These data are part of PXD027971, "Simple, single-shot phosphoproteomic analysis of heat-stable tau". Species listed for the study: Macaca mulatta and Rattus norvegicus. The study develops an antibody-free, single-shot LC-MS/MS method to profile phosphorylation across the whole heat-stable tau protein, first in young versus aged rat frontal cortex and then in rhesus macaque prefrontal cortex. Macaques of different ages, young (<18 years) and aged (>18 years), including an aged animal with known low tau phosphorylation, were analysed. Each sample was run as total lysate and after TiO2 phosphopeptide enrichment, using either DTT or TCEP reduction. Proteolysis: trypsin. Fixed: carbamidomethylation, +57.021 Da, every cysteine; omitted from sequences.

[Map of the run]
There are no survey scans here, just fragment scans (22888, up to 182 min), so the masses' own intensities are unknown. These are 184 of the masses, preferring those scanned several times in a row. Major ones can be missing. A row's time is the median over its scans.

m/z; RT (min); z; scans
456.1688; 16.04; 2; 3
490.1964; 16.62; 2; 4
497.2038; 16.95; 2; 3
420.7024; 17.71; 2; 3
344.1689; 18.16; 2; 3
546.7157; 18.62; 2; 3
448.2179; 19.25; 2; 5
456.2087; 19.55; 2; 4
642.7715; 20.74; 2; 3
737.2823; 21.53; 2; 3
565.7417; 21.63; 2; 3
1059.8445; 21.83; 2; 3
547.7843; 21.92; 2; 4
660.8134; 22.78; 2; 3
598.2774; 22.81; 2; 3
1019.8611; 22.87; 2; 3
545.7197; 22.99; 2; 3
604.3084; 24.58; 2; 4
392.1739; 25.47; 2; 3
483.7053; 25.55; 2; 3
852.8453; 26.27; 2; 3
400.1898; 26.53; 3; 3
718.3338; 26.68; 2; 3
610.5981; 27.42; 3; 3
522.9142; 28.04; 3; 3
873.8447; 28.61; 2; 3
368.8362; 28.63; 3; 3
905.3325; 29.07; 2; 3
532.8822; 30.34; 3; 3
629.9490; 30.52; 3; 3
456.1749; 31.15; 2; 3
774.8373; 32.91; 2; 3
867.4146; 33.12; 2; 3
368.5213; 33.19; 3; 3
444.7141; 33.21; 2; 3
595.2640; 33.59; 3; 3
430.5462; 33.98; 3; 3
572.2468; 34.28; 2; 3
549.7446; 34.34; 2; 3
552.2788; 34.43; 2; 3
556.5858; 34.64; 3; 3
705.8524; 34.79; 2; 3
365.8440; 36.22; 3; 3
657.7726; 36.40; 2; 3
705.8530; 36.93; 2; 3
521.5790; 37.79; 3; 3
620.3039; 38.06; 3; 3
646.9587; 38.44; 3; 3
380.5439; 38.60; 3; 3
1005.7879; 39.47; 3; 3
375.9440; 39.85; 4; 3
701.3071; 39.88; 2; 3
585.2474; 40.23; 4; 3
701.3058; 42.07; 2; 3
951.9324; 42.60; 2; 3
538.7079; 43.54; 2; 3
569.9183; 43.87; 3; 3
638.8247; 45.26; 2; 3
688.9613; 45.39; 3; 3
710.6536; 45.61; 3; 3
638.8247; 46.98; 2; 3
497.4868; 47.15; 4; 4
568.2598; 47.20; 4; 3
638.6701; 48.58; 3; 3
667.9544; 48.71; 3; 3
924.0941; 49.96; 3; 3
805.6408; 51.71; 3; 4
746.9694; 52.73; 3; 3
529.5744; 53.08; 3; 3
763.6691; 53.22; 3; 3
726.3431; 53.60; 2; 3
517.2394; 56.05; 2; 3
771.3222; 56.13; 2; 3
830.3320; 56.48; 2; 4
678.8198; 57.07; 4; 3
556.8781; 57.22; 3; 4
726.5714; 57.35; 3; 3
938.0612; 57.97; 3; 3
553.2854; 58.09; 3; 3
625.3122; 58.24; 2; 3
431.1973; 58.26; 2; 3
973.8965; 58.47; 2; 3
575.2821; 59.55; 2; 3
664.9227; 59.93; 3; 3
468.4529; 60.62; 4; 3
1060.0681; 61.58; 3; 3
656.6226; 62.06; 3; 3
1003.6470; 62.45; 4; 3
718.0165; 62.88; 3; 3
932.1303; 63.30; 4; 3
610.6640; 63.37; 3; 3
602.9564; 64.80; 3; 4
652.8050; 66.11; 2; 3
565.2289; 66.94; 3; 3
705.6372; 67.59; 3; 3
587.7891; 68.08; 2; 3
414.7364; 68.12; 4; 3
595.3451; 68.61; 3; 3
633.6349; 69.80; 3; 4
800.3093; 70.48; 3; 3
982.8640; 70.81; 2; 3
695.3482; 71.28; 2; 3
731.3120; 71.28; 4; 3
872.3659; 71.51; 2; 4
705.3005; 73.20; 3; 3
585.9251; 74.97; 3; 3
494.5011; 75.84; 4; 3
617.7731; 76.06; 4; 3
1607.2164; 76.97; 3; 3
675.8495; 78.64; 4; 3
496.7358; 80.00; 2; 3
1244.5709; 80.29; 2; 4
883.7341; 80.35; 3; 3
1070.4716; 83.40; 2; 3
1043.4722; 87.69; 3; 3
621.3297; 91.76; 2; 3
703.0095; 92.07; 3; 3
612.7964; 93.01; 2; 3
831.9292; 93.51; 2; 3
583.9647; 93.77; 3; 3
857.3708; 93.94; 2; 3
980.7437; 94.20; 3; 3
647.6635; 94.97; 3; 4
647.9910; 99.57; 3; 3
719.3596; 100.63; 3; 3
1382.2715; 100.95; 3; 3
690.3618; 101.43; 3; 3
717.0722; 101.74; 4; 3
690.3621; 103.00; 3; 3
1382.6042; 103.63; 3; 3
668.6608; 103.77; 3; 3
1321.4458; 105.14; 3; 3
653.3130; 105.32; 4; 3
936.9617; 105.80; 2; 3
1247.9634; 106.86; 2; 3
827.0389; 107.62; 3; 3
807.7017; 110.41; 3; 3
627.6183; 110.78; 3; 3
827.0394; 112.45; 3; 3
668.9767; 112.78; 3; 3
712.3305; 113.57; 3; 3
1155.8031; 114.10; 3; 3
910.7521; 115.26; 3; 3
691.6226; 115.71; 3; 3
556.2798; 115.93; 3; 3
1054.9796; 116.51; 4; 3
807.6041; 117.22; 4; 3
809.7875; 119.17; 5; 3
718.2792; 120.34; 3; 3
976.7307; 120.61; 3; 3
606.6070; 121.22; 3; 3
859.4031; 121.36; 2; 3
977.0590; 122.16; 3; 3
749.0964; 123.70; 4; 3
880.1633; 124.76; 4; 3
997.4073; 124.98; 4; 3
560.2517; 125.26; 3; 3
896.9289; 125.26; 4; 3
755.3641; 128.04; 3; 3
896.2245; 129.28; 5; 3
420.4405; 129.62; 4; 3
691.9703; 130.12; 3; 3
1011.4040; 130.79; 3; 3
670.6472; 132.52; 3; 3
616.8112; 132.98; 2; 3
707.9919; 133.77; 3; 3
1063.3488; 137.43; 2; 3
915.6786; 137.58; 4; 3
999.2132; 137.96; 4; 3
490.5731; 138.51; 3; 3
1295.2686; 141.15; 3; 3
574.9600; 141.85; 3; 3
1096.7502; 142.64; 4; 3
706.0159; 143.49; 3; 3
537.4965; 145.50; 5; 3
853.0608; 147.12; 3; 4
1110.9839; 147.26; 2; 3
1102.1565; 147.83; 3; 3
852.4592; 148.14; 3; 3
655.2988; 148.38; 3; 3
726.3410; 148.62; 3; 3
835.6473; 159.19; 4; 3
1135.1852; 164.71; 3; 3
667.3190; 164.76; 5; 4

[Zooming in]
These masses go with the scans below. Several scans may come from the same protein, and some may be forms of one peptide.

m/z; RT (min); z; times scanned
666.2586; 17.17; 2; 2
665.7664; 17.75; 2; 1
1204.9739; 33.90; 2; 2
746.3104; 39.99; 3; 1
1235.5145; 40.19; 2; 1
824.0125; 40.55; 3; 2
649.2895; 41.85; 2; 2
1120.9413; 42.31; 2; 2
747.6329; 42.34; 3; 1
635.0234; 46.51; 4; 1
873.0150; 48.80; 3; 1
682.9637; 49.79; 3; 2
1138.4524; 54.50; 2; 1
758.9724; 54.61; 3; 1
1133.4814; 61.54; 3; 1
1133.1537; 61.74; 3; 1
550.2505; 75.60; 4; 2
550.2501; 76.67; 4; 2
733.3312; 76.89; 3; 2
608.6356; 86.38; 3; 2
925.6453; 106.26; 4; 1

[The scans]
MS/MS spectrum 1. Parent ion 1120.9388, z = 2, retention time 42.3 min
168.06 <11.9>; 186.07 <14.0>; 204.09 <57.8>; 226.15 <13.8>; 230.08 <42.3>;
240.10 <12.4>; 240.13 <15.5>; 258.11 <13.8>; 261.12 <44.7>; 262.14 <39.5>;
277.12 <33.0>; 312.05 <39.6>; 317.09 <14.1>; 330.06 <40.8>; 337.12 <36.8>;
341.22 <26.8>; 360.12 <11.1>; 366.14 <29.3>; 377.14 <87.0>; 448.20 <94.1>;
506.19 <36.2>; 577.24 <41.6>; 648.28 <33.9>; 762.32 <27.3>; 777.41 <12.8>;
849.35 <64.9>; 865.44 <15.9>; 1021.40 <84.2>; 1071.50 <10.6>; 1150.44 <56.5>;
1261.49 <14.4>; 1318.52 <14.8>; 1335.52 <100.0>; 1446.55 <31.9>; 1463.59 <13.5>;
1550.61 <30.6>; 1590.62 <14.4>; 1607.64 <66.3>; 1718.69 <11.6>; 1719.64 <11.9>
Assigned peaks:
1335.52 → y13
448.20 → y4
377.14 → b3
1021.40 → y10
1607.64 → y16
849.35 → y8
1150.44 → y11
230.08 → b2
577.24 → y5
262.14 → y2
506.19 → b4
648.28 → y6
277.12 → int(FE)
1446.55 → y14-NH3
1550.61 → y15
762.32 → y7
1261.49 → y12-NH3
1590.62 → y16-NH3
258.11 → int(EQ)
1463.59 → y14
240.10 → int(EQ-H2O)
360.12 → b3-NH3
Matches:
- NDFEQGSQGQEGDSNAEGEDK	90%
From: SPARC-like protein 1 (Sparcl1, P24054, Rattus norvegicus)

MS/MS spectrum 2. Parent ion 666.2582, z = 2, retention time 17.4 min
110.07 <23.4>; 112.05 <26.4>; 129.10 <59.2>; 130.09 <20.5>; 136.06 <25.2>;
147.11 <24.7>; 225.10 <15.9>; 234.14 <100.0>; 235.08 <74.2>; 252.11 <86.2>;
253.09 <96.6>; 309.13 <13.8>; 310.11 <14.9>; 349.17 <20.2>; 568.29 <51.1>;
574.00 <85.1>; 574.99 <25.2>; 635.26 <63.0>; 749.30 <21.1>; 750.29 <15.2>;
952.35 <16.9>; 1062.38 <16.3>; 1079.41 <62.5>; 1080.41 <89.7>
Assigned peaks:
234.14 → y2
1080.41 → y12
252.11 → b2
235.08 → b2-NH3
635.26 → y7
129.10 → y1-H2O
147.11 → y1
110.07 → immonium H
130.09 → y1-NH3
349.17 → y3
952.35 → y10
1062.38 → y12-H2O
750.29 → y8
309.13 → b3
Matches:
- NHGASDN(+0.98)GGGDDSK	95%
From: SPARC-like protein 1 (Sparcl1, P24054, Rattus norvegicus)

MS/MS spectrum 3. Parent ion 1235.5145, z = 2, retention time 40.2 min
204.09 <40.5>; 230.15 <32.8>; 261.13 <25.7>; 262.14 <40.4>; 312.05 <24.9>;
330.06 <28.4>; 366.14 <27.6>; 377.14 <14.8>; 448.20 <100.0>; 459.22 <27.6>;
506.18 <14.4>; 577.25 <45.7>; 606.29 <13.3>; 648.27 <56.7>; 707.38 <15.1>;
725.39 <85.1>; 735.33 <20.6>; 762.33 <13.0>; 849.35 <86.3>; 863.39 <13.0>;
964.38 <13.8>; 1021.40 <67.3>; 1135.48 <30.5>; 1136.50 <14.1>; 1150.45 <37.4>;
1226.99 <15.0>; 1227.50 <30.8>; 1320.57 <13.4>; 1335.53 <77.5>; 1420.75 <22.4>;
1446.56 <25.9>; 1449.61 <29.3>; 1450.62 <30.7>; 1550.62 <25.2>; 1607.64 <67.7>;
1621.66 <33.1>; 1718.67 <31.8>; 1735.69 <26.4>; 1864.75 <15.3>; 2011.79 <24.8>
Relative to scan 1, this peptide measures about 229.15 Da heavier. Shared peaks include that scan's y6, y7, y8, y10, y11, y13, y15 and y16. Shifted by that mass: scan 1's b2 to 459.22 (b4 here), b3 to 606.29 (b5 here), b4 to 735.33 (b6 here).
Assigned peaks:
448.20 → y4
849.35 → y8
1335.53 → y13
1607.64 → y16
1021.40 → y10
648.27 → y6
577.25 → y5
262.14 → y2
1150.45 → y11
1621.66 → b15
230.15 → b2
1718.67 → y17-NH3
1450.62 → b13 M+1
1135.48 → b10
1449.61 → b13
459.22 → b4
1735.69 → y17
1446.56 → y14-NH3
1550.62 → y15
2011.79 → y19
735.33 → b6
1864.75 → y18
1226.99 → precursor-NH3^2
377.14 → int(NDF)
506.18 → int(NDFE)
964.38 → y9
1320.57 → b12
606.29 → b5
762.33 → y7
863.39 → b7
Matches:
- TKNDFEQGSQGQEGDSNAEGEDK	99%
From: SPARC-like protein 1 (Sparcl1, P24054, Rattus norvegicus)

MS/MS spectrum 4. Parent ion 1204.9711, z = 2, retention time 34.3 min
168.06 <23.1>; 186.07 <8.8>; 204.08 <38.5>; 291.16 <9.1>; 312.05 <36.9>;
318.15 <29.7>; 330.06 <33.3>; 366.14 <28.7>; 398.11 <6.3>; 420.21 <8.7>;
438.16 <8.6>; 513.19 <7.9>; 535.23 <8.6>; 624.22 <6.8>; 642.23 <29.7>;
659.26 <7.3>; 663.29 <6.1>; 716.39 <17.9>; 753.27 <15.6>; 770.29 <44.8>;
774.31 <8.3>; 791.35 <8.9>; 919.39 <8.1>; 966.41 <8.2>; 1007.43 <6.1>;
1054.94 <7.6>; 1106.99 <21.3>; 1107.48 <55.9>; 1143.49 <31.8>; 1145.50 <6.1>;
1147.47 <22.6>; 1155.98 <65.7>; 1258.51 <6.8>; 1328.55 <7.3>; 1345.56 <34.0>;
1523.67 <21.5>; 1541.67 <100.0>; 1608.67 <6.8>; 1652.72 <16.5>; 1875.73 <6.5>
Assigned peaks:
1541.67 → y14
1155.98 → precursor-H3PO4^2
770.29 → b7-H3PO4
1345.56 → y12
1143.49 → y10
642.23 → b6-H3PO4
1523.67 → y14-H2O
1652.72 → y15-NH3
291.16 → y3
791.35 → y7
420.21 → y4
535.23 → y5
774.31 → y7-NH3
966.41 → b9-H3PO4
919.39 → y8
513.19 → b5-H3PO4
1258.51 → y11
663.29 → y6
Matches:
- GEES(+79.97)QEQPVSDSHQQQDESGK	90%
From: SPARC-like protein 1 (Sparcl1, P24054, Rattus norvegicus)

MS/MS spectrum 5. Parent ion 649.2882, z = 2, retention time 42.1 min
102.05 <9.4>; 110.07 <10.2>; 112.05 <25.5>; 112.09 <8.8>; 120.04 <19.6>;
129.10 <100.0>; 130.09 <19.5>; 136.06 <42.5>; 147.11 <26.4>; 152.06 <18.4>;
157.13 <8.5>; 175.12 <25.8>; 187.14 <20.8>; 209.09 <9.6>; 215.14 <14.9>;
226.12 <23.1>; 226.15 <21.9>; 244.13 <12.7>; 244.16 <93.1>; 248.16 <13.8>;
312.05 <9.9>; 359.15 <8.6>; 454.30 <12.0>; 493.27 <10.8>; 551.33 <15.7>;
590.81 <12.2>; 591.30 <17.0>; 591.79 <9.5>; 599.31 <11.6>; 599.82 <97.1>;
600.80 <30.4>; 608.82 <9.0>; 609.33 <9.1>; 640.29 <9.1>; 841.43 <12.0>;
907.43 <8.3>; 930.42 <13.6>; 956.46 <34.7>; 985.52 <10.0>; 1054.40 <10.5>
Assigned peaks:
129.10 → y1-H2O
244.16 → y2
956.46 → y10-H3PO4
147.11 → y1
226.12 → b2-H2O
226.15 → y2-H2O
130.09 → y1-NH3
244.13 → b2
454.30 → y4
841.43 → y9-H3PO4
1054.40 → b10
359.15 → b3
Matches:
- DKDSGSSS(+79.97)PLPK	45%
- DKDS(+79.97)GSSSPLPK	15%
- DKDSGS(+79.97)SSPLPK	15%
- DKDSGSS(+79.97)SPLPK	10%
The doubt is over which residue is modified.
From: Glucocorticoid induced 1 (GLCCI1, A0A5F7ZX88, Macaca mulatta)

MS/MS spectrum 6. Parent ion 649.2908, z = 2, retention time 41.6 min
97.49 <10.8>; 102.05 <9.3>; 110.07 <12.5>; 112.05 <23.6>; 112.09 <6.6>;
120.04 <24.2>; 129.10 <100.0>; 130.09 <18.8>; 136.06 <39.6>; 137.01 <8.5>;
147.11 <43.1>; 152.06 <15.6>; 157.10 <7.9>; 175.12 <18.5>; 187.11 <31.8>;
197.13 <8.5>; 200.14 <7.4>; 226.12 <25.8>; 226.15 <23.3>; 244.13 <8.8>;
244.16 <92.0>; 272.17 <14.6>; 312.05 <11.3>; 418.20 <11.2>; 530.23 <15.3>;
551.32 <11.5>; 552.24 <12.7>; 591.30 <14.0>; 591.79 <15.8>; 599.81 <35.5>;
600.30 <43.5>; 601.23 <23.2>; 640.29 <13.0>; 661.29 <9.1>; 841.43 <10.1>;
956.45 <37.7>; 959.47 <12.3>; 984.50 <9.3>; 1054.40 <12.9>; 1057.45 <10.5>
Assigned peaks:
129.10 → y1-H2O
244.16 → y2
600.30 → precursor-H3PO4^2
147.11 → y1
956.45 → y10-H3PO4
226.12 → b2-H2O
226.15 → y2-H2O
130.09 → y1-NH3
640.29 → precursor-H2O^2
1054.40 → b10
841.43 → y9-H3PO4
244.13 → b2
Matches:
- DKDS(+79.97)GSSSPLPK	40%
- DKDSGSSS(+79.97)PLPK	30%
- DKDSGSS(+79.97)SPLPK	10%
- DKDSGS(+79.97)SSPLPK	10%
The doubt is over which residue is modified.
From: Glucocorticoid induced 1 (GLCCI1, A0A5F7ZX88, Macaca mulatta)

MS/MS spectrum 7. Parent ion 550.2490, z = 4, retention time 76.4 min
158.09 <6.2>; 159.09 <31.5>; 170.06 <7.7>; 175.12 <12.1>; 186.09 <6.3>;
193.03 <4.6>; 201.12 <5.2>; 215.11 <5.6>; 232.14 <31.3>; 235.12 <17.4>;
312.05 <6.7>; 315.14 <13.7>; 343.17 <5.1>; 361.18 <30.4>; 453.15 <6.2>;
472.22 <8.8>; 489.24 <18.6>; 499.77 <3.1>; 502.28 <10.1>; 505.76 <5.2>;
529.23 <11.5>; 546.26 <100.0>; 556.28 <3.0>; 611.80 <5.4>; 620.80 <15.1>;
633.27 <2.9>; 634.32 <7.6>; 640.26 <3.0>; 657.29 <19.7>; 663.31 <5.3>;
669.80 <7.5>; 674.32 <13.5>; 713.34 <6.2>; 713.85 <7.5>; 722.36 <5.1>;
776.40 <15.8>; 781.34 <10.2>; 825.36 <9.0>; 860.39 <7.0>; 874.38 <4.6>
Assigned peaks:
546.26 → y5
159.09 → immonium W
232.14 → y2
361.18 → y3
657.29 → y6-NH3
489.24 → y4
235.12 → int(PH)
776.40 → b8-H3PO4
620.80 → b12-H3PO4^2
674.32 → y6
175.12 → y1
529.23 → y5-NH3
713.85 → b13-H3PO4^2
669.80 → b12^2
860.39 → y7
186.09 → int(QG)
158.09 → y1-NH3
215.11 → y2-NH3
663.31 → b7-H3PO4
505.76 → b10-H3PO4^2
343.17 → y3-H2O
874.38 → b8
556.28 → b11-H3PO4^2
Matches:
- AAGS(+79.97)KEHLPHTEWQGQEGR	98%
From: SPARC-like protein 1 (Sparcl1, P24054, Rattus norvegicus)

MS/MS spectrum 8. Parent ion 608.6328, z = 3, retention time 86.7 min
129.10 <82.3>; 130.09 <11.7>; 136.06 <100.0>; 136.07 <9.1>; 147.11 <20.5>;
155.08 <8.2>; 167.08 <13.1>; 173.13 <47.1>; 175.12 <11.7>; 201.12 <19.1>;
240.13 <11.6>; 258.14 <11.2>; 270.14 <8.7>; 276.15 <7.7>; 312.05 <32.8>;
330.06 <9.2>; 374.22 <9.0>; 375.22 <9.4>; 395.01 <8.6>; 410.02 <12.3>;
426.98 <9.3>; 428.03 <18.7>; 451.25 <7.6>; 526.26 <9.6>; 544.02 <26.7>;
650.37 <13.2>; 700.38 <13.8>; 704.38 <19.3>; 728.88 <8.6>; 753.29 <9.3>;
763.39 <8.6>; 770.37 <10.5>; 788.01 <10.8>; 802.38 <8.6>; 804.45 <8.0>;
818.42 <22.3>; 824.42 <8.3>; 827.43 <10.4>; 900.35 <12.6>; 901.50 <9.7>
Assigned peaks:
129.10 → y1-H2O
173.13 → a2
818.42 → y7
147.11 → y1
704.38 → y6
201.12 → b2
130.09 → y1-NH3
258.14 → y2-H2O
375.22 → y3
270.14 → b3-H3PO4
763.39 → y14-H3PO4^2
728.88 → y13^2
276.15 → y2
Matches:
- SLS(+79.97)PGKENINSLEVEK	90%
From: Pinin (Pnn, D3ZAY8, Rattus norvegicus)

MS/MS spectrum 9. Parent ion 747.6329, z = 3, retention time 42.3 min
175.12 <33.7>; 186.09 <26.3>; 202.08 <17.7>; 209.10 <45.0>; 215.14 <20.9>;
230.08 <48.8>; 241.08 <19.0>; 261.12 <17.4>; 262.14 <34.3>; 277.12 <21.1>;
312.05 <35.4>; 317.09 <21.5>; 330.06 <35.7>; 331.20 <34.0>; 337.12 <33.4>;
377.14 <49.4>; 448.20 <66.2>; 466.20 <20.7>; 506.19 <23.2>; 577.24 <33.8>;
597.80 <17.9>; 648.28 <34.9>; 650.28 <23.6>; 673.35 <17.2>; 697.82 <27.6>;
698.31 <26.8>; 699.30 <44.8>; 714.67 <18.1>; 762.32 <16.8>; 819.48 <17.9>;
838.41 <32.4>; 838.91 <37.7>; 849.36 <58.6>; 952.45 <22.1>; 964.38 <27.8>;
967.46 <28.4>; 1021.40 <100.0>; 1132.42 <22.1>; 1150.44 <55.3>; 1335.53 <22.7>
Same neutral mass as scan 1, in a different charge state and at about the same time. The peaks in common include scan 1's y4, y5, y6, y7, y8, y10, y11 and y13.
Assigned peaks:
1021.40 → y10
448.20 → y4
849.36 → y8
1150.44 → y11
377.14 → b3
230.08 → b2
648.28 → y6
262.14 → y2
577.24 → y5
964.38 → y9
186.09 → int(QG)
506.19 → b4
1335.53 → y13
1132.42 → y11-H2O
277.12 → int(FE)
202.08 → a2
762.32 → y7
Matches:
- NDFEQGSQGQEGDSNAEGEDK	99%
From: SPARC-like protein 1 (Sparcl1, P24054, Rattus norvegicus)

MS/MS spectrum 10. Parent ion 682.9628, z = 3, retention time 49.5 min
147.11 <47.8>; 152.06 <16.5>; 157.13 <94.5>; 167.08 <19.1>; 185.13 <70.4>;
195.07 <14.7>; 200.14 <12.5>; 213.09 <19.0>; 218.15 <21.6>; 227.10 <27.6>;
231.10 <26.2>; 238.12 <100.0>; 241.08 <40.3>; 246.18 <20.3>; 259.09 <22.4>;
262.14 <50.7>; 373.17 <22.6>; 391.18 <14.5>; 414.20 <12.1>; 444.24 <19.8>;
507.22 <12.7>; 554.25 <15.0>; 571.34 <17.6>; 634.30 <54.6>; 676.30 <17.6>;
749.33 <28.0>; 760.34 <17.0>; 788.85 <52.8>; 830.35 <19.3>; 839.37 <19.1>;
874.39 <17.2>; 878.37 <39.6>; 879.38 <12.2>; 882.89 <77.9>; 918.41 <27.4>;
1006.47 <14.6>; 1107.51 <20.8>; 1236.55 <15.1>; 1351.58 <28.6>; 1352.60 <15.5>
Assigned peaks: no ion series assigned
Matches: unassigned

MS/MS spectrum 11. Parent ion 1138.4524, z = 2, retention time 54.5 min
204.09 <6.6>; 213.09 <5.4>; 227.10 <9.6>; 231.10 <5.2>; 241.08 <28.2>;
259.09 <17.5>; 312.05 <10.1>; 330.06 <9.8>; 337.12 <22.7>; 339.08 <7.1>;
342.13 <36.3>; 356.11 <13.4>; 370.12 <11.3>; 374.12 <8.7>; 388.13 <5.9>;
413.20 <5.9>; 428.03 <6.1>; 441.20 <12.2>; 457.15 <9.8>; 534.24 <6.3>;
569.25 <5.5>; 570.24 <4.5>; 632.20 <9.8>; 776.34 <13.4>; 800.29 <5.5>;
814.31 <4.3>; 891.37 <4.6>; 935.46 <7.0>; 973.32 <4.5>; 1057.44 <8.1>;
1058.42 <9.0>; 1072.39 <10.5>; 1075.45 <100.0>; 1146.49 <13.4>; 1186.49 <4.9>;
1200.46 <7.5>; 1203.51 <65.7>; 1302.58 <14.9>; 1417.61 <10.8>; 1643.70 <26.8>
Assigned peaks:
1075.45 → y9
1203.51 → y11
342.13 → int(EDP)
241.08 → b2-H2O
1643.70 → y15
259.09 → b2
1302.58 → y12
776.34 → y6
356.11 → int(EED-H2O)
1146.49 → y10
441.20 → int(PEDV)
370.12 → b3-H2O
1417.61 → y13
1072.39 → b9
632.20 → b5
457.15 → int(DPED)
227.10 → int(PE)
1058.42 → y9-NH3
374.12 → int(EED)
1057.44 → y9-H2O
1200.46 → b11
534.24 → y4
388.13 → b3
569.25 → int(PEDVGA)
213.09 → int(DP)
231.10 → a2
1186.49 → y11-NH3
891.37 → y7
973.32 → b8
Matches:
- EEEEDPEDVGAPSDNQEEEK as its M+1 isotope	99%
From: SPARC-like protein 1 (Sparcl1, P24054, Rattus norvegicus)

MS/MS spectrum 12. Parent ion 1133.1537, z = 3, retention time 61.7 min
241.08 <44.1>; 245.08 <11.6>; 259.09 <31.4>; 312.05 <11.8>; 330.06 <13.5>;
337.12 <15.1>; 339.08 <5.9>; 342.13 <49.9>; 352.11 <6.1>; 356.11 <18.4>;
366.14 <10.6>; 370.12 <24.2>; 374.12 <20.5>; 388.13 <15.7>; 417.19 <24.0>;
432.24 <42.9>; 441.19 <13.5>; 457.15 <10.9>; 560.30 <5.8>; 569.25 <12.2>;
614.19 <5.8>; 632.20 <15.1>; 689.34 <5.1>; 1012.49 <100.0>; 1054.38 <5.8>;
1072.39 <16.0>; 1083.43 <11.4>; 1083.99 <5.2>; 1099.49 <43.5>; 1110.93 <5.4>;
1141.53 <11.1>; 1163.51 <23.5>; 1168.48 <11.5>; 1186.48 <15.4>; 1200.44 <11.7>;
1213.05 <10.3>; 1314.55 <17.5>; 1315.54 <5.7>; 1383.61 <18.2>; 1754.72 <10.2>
Assigned peaks:
1012.49 → y9
342.13 → int(EDP)
241.08 → b2-H2O
1099.49 → y19^2
432.24 → y4
259.09 → b2
370.12 → b3-H2O
1163.51 → y21^2
374.12 → int(EED)
356.11 → int(EED-H2O)
1383.61 → y25^2
1072.39 → b9
388.13 → b3
632.20 → b5
441.19 → int(PEDV)
569.25 → int(PEDVGA)
1200.44 → b11
245.08 → int(ED)
1141.53 → y10
457.15 → int(DPED)
1213.05 → y22^2
1054.38 → b9-H2O
560.30 → y5
614.19 → b5-H2O
689.34 → y6
Matches:
- EEEEDPEDVGAPSDNQEEEKEPPEEQPTSK	90%
From: SPARC-like protein 1 (Sparcl1, P24054, Rattus norvegicus)

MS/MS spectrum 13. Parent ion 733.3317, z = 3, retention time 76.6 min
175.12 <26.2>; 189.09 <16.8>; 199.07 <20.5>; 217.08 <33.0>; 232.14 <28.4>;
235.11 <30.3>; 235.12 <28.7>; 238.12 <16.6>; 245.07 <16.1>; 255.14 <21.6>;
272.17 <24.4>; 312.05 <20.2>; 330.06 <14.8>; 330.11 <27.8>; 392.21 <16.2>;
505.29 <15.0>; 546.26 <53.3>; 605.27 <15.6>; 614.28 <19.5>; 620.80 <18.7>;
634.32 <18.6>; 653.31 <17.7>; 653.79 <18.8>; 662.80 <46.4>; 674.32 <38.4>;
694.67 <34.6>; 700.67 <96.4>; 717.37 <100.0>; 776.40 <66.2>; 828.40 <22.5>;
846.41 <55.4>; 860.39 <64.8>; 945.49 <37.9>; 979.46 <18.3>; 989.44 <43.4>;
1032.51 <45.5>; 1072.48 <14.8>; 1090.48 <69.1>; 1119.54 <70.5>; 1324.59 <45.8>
The same neutral mass as scan 7, at another charge and at about the same time. Shared peaks include that scan's y1, y2, y5, y6 and y7.
Assigned peaks:
700.67 → precursor-H3PO4^3
1090.48 → y9
776.40 → b8-H3PO4
860.39 → y7
546.26 → y5
662.80 → y11^2
1324.59 → y11
989.44 → y8
674.32 → y6
235.12 → int(PH)
232.14 → y2
175.12 → y1
614.28 → y10^2
653.79 → y11-H2O^2
620.80 → b12-H3PO4^2
979.46 → y17-H3PO4^2
605.27 → b11^2
1072.48 → y9-H2O
Matches:
- AAGS(+79.97)KEHLPHTEWQGQEGR	99%
From: SPARC-like protein 1 (Sparcl1, P24054, Rattus norvegicus)

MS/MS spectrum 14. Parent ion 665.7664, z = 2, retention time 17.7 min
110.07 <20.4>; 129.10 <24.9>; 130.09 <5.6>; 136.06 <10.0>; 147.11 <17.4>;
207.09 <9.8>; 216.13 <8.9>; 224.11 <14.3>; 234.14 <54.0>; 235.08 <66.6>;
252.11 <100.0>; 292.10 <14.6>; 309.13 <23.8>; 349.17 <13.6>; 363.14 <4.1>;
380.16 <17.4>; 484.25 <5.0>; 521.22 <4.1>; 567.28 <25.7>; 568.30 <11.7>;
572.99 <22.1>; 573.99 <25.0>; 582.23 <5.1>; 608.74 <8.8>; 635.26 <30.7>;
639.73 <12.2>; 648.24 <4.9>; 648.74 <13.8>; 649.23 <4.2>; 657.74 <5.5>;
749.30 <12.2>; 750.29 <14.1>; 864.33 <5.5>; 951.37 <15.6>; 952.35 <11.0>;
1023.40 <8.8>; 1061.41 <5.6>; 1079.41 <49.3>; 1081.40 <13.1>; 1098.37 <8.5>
Against scan 2, the neutral mass is about 0.98 Da lighter. The peaks in common include that scan's b2, b3, y1, y2, y3 and y7. Shifted by that mass: scan 2's y8 to 749.30, y10 to 951.37, y12 to 1079.41.
Assigned peaks:
252.11 → b2
235.08 → b2-NH3
234.14 → y2
1079.41 → y12
635.26 → y7
129.10 → y1-H2O
309.13 → b3
110.07 → immonium H
147.11 → y1
380.16 → b4
951.37 → y10
292.10 → b3-NH3
224.11 → a2
349.17 → y3
749.30 → y8
216.13 → y2-H2O
608.74 → y13^2
130.09 → y1-NH3
1061.41 → y12-H2O
864.33 → y9
582.23 → b6
521.22 → y5
363.14 → b4-NH3
Matches:
- NHGASDNGGGDDSK	99%
From: SPARC-like protein 1 (Sparcl1, P24054, Rattus norvegicus)

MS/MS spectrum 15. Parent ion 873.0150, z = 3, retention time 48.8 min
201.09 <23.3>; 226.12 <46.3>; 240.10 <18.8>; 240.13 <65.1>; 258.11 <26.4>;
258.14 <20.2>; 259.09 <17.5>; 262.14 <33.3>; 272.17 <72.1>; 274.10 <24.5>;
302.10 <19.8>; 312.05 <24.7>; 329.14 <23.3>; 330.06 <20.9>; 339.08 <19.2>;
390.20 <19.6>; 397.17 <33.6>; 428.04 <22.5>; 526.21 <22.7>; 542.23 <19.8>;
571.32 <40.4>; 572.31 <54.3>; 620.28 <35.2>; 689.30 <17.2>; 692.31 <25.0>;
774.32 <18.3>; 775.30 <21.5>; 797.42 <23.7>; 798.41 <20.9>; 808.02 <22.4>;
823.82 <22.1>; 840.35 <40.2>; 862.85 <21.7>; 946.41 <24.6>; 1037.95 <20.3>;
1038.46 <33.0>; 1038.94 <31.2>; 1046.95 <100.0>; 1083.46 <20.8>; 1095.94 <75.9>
Assigned peaks:
1095.94 → y19-H3PO4^2
840.35 → precursor-H3PO4^3
620.28 → y5
262.14 → y2
946.41 → y8-H3PO4
201.09 → b2
1083.46 → y9-H3PO4
542.23 → y9-H3PO4^2
390.20 → y3
689.30 → y6-H3PO4
Matches:
- AEKPS(+79.97)ALNSEEEAHEQS(+79.97)TEQDK	40%
- AEKPSALNS(+79.97)EEEAHEQS(+79.97)TEQDK	35%
- AEKPS(+79.97)ALNSEEEAHEQST(+79.97)EQDK	10%
- AEKPSALNS(+79.97)EEEAHEQST(+79.97)EQDK	5%
The doubt is over which residue is modified.
From: SPARC-like protein 1 (Sparcl1, P24054, Rattus norvegicus)

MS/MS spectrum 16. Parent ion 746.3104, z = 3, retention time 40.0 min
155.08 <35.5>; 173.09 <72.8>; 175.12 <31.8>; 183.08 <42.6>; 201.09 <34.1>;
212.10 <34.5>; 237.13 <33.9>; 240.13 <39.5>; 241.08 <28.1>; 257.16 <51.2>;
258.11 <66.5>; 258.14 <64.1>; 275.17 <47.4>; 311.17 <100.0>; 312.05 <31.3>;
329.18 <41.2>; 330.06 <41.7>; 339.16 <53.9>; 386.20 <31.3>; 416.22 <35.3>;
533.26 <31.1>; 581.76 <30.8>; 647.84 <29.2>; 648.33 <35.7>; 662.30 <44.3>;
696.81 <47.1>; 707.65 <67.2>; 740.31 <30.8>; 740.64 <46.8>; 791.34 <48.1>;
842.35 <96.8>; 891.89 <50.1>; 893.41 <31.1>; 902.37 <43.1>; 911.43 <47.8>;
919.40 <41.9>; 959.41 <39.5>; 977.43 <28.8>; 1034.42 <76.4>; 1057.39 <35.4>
Assigned peaks:
311.17 → int(AEK-H2O)
842.35 → y14-H3PO4^2
1034.42 → y8
173.09 → a2
258.11 → b3
258.14 → y2-NH3
339.16 → b4-H2O
257.16 → y2-H2O
891.89 → y15-H3PO4^2
791.34 → y6
275.17 → y2
740.64 → precursor-NH3^3
662.30 → y5
902.37 → y7-NH3
183.08 → b2-H2O
919.40 → y7
329.18 → int(AEK)
1057.39 → b10-H2O
201.09 → b2
237.13 → int(VH)
386.20 → y3-H2O
533.26 → y4
581.76 → y9^2
740.31 → precursor-H2O^3
977.43 → b10-H3PO4
Matches:
- EAGVVHS(+79.97)DAEKDQEEEEQK	99%
From: Pinin (Pnn, D3ZAY8, Rattus norvegicus)

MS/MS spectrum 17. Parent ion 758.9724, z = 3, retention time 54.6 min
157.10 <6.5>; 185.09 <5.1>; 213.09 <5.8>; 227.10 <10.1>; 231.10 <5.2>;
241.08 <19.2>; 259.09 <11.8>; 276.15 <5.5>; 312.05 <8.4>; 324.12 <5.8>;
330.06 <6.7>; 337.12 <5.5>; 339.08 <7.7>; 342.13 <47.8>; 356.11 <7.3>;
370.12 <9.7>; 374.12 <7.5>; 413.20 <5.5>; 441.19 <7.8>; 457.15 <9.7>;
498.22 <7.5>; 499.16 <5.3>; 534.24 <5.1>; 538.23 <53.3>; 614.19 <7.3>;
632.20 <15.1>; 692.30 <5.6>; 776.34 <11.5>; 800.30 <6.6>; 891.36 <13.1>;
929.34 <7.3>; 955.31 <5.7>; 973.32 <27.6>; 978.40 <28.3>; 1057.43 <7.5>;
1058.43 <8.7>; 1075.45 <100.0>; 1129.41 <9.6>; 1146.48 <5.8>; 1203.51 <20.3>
Assigned peaks:
1075.45 → y9
538.23 → y9^2
342.13 → int(EDP)
978.40 → y8
973.32 → b8
1203.51 → y11
241.08 → b2-H2O
632.20 → b5
891.36 → y7
259.09 → b2
776.34 → y6
227.10 → int(PE)
370.12 → b3-H2O
457.15 → int(DPED)
1129.41 → b10
1058.43 → y9-NH3
441.19 → int(PEDV)
374.12 → int(EED)
498.22 → int(PEDVG)
1057.43 → y9-H2O
614.19 → b5-H2O
356.11 → int(EED-H2O)
157.10 → int(VG)
324.12 → int(EDP-H2O)
213.09 → int(DP)
1146.48 → y10
955.31 → b8-H2O
276.15 → y2
499.16 → b4-H2O
231.10 → a2
534.24 → y4
185.09 → int(PS)
Matches:
- EEEEDPEDVGAPSDNQEEEK	99%
From: SPARC-like protein 1 (Sparcl1, P24054, Rattus norvegicus)

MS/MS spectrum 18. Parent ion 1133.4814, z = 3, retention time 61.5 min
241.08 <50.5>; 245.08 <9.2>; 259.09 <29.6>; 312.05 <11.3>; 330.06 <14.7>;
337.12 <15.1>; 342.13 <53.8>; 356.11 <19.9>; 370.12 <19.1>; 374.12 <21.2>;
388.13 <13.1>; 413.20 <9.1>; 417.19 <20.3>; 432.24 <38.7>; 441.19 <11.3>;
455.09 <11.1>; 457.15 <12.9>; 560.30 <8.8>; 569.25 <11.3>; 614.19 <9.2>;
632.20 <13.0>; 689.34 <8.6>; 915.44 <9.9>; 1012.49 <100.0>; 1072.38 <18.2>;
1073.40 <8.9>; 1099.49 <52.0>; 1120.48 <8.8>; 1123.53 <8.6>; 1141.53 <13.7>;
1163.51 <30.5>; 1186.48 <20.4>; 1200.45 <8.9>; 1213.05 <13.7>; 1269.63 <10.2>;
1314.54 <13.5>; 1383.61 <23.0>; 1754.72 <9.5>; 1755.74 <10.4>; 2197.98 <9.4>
Assigned peaks:
1012.49 → y9
342.13 → int(EDP)
1099.49 → y19^2
241.08 → b2-H2O
432.24 → y4
1163.51 → y21^2
259.09 → b2
1383.61 → y25^2
374.12 → int(EED)
356.11 → int(EED-H2O)
370.12 → b3-H2O
1141.53 → y10
1213.05 → y22^2
388.13 → b3
632.20 → b5
457.15 → int(DPED)
441.19 → int(PEDV)
569.25 → int(PEDVGA)
1269.63 → y11
915.44 → y8
2197.98 → y19
245.08 → int(ED)
614.19 → b5-H2O
1200.45 → b11
560.30 → y5
689.34 → y6
1123.53 → y10-H2O
Matches:
- EEEEDPEDVGAPSDNQEEEKEPPEEQPTSK as its M+1 isotope	90%
From: SPARC-like protein 1 (Sparcl1, P24054, Rattus norvegicus)

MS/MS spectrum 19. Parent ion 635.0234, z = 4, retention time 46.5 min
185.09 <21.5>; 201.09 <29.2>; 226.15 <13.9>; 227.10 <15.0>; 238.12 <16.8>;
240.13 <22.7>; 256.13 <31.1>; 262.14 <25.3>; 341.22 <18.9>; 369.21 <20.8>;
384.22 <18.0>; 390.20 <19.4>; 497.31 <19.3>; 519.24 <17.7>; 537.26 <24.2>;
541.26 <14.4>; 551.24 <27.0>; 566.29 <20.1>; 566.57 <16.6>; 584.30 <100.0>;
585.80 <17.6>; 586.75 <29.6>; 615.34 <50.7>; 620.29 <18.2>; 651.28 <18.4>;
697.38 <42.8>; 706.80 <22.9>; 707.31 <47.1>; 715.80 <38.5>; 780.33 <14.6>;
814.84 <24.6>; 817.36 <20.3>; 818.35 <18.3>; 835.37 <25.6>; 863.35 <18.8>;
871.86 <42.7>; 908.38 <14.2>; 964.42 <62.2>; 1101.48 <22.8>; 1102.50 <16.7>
Assigned peaks:
584.30 → b6
964.42 → y8
707.31 → y6
697.38 → b7
871.86 → y15-H3PO4^2
715.80 → y12^2
256.13 → int(PSA)
201.09 → b2
551.24 → y9^2
835.37 → y7
262.14 → y2
814.84 → y14-H3PO4^2
706.80 → y12-H2O^2
1101.48 → y9
185.09 → int(PS)
369.21 → int(PSAL)
817.36 → y7-H2O
566.29 → b6-H2O
390.20 → y3
651.28 → y11^2
818.35 → y7-NH3
620.29 → y5
384.22 → int(KPSA)
519.24 → y4
238.12 → int(PSA-H2O)
780.33 → y13^2
226.15 → int(KP)
Matches:
- AEKPSALNS(+79.97)EEEAHEQSTEQDK	99%
From: SPARC-like protein 1 (Sparcl1, P24054, Rattus norvegicus)

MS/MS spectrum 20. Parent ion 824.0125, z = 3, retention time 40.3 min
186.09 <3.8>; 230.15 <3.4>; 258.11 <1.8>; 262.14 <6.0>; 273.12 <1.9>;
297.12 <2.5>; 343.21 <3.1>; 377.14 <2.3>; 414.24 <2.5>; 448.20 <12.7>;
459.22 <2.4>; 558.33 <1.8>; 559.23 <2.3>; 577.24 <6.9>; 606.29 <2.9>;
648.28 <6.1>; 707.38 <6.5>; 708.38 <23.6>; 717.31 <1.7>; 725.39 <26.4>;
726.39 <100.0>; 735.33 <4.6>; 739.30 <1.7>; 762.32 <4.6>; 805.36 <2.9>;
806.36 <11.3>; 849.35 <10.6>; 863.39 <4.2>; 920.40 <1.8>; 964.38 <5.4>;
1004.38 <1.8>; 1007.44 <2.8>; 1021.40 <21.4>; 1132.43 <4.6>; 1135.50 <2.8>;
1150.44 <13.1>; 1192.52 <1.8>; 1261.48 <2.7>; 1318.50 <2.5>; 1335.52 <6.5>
The same neutral mass as scan 3, at another charge and at about the same time. Shared peaks include that scan's y5, y6, y7, y8, y9, y10, y11 and y13.
Assigned peaks:
1021.40 → y10
1150.44 → y11
448.20 → y4
849.35 → y8
577.24 → y5
1335.52 → y13
648.28 → y6
262.14 → y2
964.38 → y9
735.33 → b6
762.32 → y7
1132.43 → y11-H2O
863.39 → b7
186.09 → int(QG)
230.15 → b2
606.29 → b5
1135.50 → b10
1007.44 → b9
1261.48 → y12-NH3
1318.50 → y13-NH3
459.22 → b4
377.14 → int(NDF)
559.23 → y5-H2O
273.12 → int(QGS)
920.40 → b8
258.11 → int(EQ)
1192.52 → b11
1004.38 → y10-NH3
717.31 → b6-H2O
Matches:
- TKNDFEQGSQGQEGDSNAEGEDK	99%
From: SPARC-like protein 1 (Sparcl1, P24054, Rattus norvegicus)

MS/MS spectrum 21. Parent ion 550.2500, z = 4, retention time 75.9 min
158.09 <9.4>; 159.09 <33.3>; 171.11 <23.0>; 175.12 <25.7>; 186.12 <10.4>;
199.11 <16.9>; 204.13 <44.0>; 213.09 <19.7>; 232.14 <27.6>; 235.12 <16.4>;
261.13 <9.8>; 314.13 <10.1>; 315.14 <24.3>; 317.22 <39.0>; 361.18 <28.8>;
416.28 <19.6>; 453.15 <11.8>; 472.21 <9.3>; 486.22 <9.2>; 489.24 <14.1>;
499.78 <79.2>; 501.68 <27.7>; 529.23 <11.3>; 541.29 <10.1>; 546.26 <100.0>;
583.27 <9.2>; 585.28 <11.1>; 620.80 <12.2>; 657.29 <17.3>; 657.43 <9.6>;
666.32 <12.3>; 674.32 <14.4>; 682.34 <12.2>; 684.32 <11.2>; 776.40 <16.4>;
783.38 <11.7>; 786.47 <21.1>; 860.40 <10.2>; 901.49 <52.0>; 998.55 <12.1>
Same neutral mass as scan 13, at another charge. Shared peaks include that scan's y1, y2, y5, y6 and y7.
Assigned peaks:
546.26 → y5
159.09 → immonium W
361.18 → y3
232.14 → y2
175.12 → y1
657.29 → y6-NH3
776.40 → b8-H3PO4
674.32 → y6
489.24 → y4
620.80 → b12-H3PO4^2
529.23 → y5-NH3
860.40 → y7
158.09 → y1-NH3
472.21 → y4-NH3
486.22 → b9^2
Matches:
- AAGS(+79.97)KEHLPHTEWQGQEGR	95%
From: SPARC-like protein 1 (Sparcl1, P24054, Rattus norvegicus)

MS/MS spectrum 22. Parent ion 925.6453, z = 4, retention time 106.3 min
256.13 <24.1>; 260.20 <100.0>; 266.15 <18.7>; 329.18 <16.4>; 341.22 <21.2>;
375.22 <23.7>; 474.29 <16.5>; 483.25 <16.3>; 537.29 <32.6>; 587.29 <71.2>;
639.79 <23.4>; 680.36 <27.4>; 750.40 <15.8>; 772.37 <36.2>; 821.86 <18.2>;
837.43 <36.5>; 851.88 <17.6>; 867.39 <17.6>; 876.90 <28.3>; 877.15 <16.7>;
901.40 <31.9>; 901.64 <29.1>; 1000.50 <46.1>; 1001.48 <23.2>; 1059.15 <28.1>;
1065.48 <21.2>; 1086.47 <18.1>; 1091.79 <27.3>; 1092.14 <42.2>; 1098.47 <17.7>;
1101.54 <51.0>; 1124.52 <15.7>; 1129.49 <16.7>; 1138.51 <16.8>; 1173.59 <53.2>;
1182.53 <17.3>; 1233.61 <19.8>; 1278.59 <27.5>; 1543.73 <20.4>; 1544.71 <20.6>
Assigned peaks:
260.20 → y2
1101.54 → y9
1000.50 → y8
837.43 → y7
680.36 → b7-NH3
256.13 → int(PSA)
375.22 → y3
474.29 → y4
329.18 → b3
483.25 → int(PSALN)
750.40 → y6
Matches:
- AEKPSALNS(+79.97)EEEAHEQS(+79.97)TEQDKTYSFEVDLK	30%
- AEKPS(+79.97)ALNSEEEAHEQS(+79.97)TEQDKTYSFEVDLK	20%
- AEKPSALNS(+79.97)EEEAHEQST(+79.97)EQDKTYSFEVDLK	15%
- AEKPS(+79.97)ALNS(+79.97)EEEAHEQSTEQDKTYSFEVDLK	10%
The doubt is over which residue is modified.
From: SPARC-like protein 1 (Sparcl1, P24054, Rattus norvegicus), if the peptide is right

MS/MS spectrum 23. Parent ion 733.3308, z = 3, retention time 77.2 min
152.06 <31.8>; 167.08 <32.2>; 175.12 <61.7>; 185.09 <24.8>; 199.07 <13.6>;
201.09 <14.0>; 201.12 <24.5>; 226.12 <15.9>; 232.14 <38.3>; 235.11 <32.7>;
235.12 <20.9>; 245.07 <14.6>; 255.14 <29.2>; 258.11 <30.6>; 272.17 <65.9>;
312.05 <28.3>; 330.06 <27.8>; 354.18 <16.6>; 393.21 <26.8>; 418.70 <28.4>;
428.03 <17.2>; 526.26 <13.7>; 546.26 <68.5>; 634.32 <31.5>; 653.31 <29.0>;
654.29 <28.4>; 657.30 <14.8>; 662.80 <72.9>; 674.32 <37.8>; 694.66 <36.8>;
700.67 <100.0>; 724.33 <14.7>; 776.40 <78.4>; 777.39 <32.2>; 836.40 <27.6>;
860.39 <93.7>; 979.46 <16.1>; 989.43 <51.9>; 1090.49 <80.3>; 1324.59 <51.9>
Same neutral mass as scan 21, in a different charge state. The peaks in common include that scan's y1, y2, y5, y6 and y7.
Assigned peaks:
700.67 → precursor-H3PO4^3
860.39 → y7
1090.49 → y9
776.40 → b8-H3PO4
662.80 → y11^2
546.26 → y5
175.12 → y1
989.43 → y8
1324.59 → y11
232.14 → y2
674.32 → y6
258.11 → int(QE)
654.29 → y11-NH3^2
235.12 → int(PH)
979.46 → y17-H3PO4^2
657.30 → y6-NH3
526.26 → b6-H3PO4
Matches:
- AAGS(+79.97)KEHLPHTEWQGQEGR	99%
From: SPARC-like protein 1 (Sparcl1, P24054, Rattus norvegicus)

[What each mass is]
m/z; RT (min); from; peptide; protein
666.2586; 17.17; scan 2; NHGASDN(+0.98)GGGDDSK; Sparcl1
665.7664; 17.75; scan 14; NHGASDNGGGDDSK; Sparcl1
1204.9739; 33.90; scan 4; GEES(+79.97)QEQPVSDSHQQQDESGK; Sparcl1
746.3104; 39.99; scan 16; EAGVVHS(+79.97)DAEKDQEEEEQK; Pnn
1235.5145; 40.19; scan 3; TKNDFEQGSQGQEGDSNAEGEDK; Sparcl1
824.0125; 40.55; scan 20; TKNDFEQGSQGQEGDSNAEGEDK; Sparcl1
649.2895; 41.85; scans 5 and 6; DKDSGSSS(+79.97)PLPK (site uncertain); GLCCI1
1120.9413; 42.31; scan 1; NDFEQGSQGQEGDSNAEGEDK; Sparcl1
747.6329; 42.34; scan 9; NDFEQGSQGQEGDSNAEGEDK; Sparcl1
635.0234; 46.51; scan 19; AEKPSALNS(+79.97)EEEAHEQSTEQDK; Sparcl1
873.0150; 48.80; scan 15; AEKPS(+79.97)ALNSEEEAHEQS(+79.97)TEQDK (site uncertain); Sparcl1
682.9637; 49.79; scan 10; unknown; -
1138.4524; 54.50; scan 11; EEEEDPEDVGAPSDNQEEEK as its M+1 isotope; Sparcl1
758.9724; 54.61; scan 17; EEEEDPEDVGAPSDNQEEEK; Sparcl1
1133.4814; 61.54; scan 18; EEEEDPEDVGAPSDNQEEEKEPPEEQPTSK as its M+1 isotope; Sparcl1
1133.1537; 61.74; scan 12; EEEEDPEDVGAPSDNQEEEKEPPEEQPTSK; Sparcl1
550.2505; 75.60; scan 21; AAGS(+79.97)KEHLPHTEWQGQEGR; Sparcl1
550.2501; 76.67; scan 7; AAGS(+79.97)KEHLPHTEWQGQEGR; Sparcl1
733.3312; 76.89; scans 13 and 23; AAGS(+79.97)KEHLPHTEWQGQEGR; Sparcl1
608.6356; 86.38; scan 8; SLS(+79.97)PGKENINSLEVEK; Pnn
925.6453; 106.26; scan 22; AEKPSALNS(+79.97)EEEAHEQS(+79.97)TEQDKTYSFEVDLK (only a guess); Sparcl1, if the peptide is right

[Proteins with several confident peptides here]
- Scans 1, 2, 3, 4, 7, 9, 11, 12, 13, 14, 15, 17, 18, 19, 20, 21 and 23: 8 peptides of SPARC-like protein 1 (Sparcl1, P24054, Rattus norvegicus). These scans cover residues 60-81, 148-168, 191-220, 244-285 and 316-329 of its 634 residues. Scan 22 may belong here too.
- Scans 8 and 16: 2 peptides of Pinin (Pnn, D3ZAY8, Rattus norvegicus). These scans cover residues 340-358 and 440-455 of its 729 residues.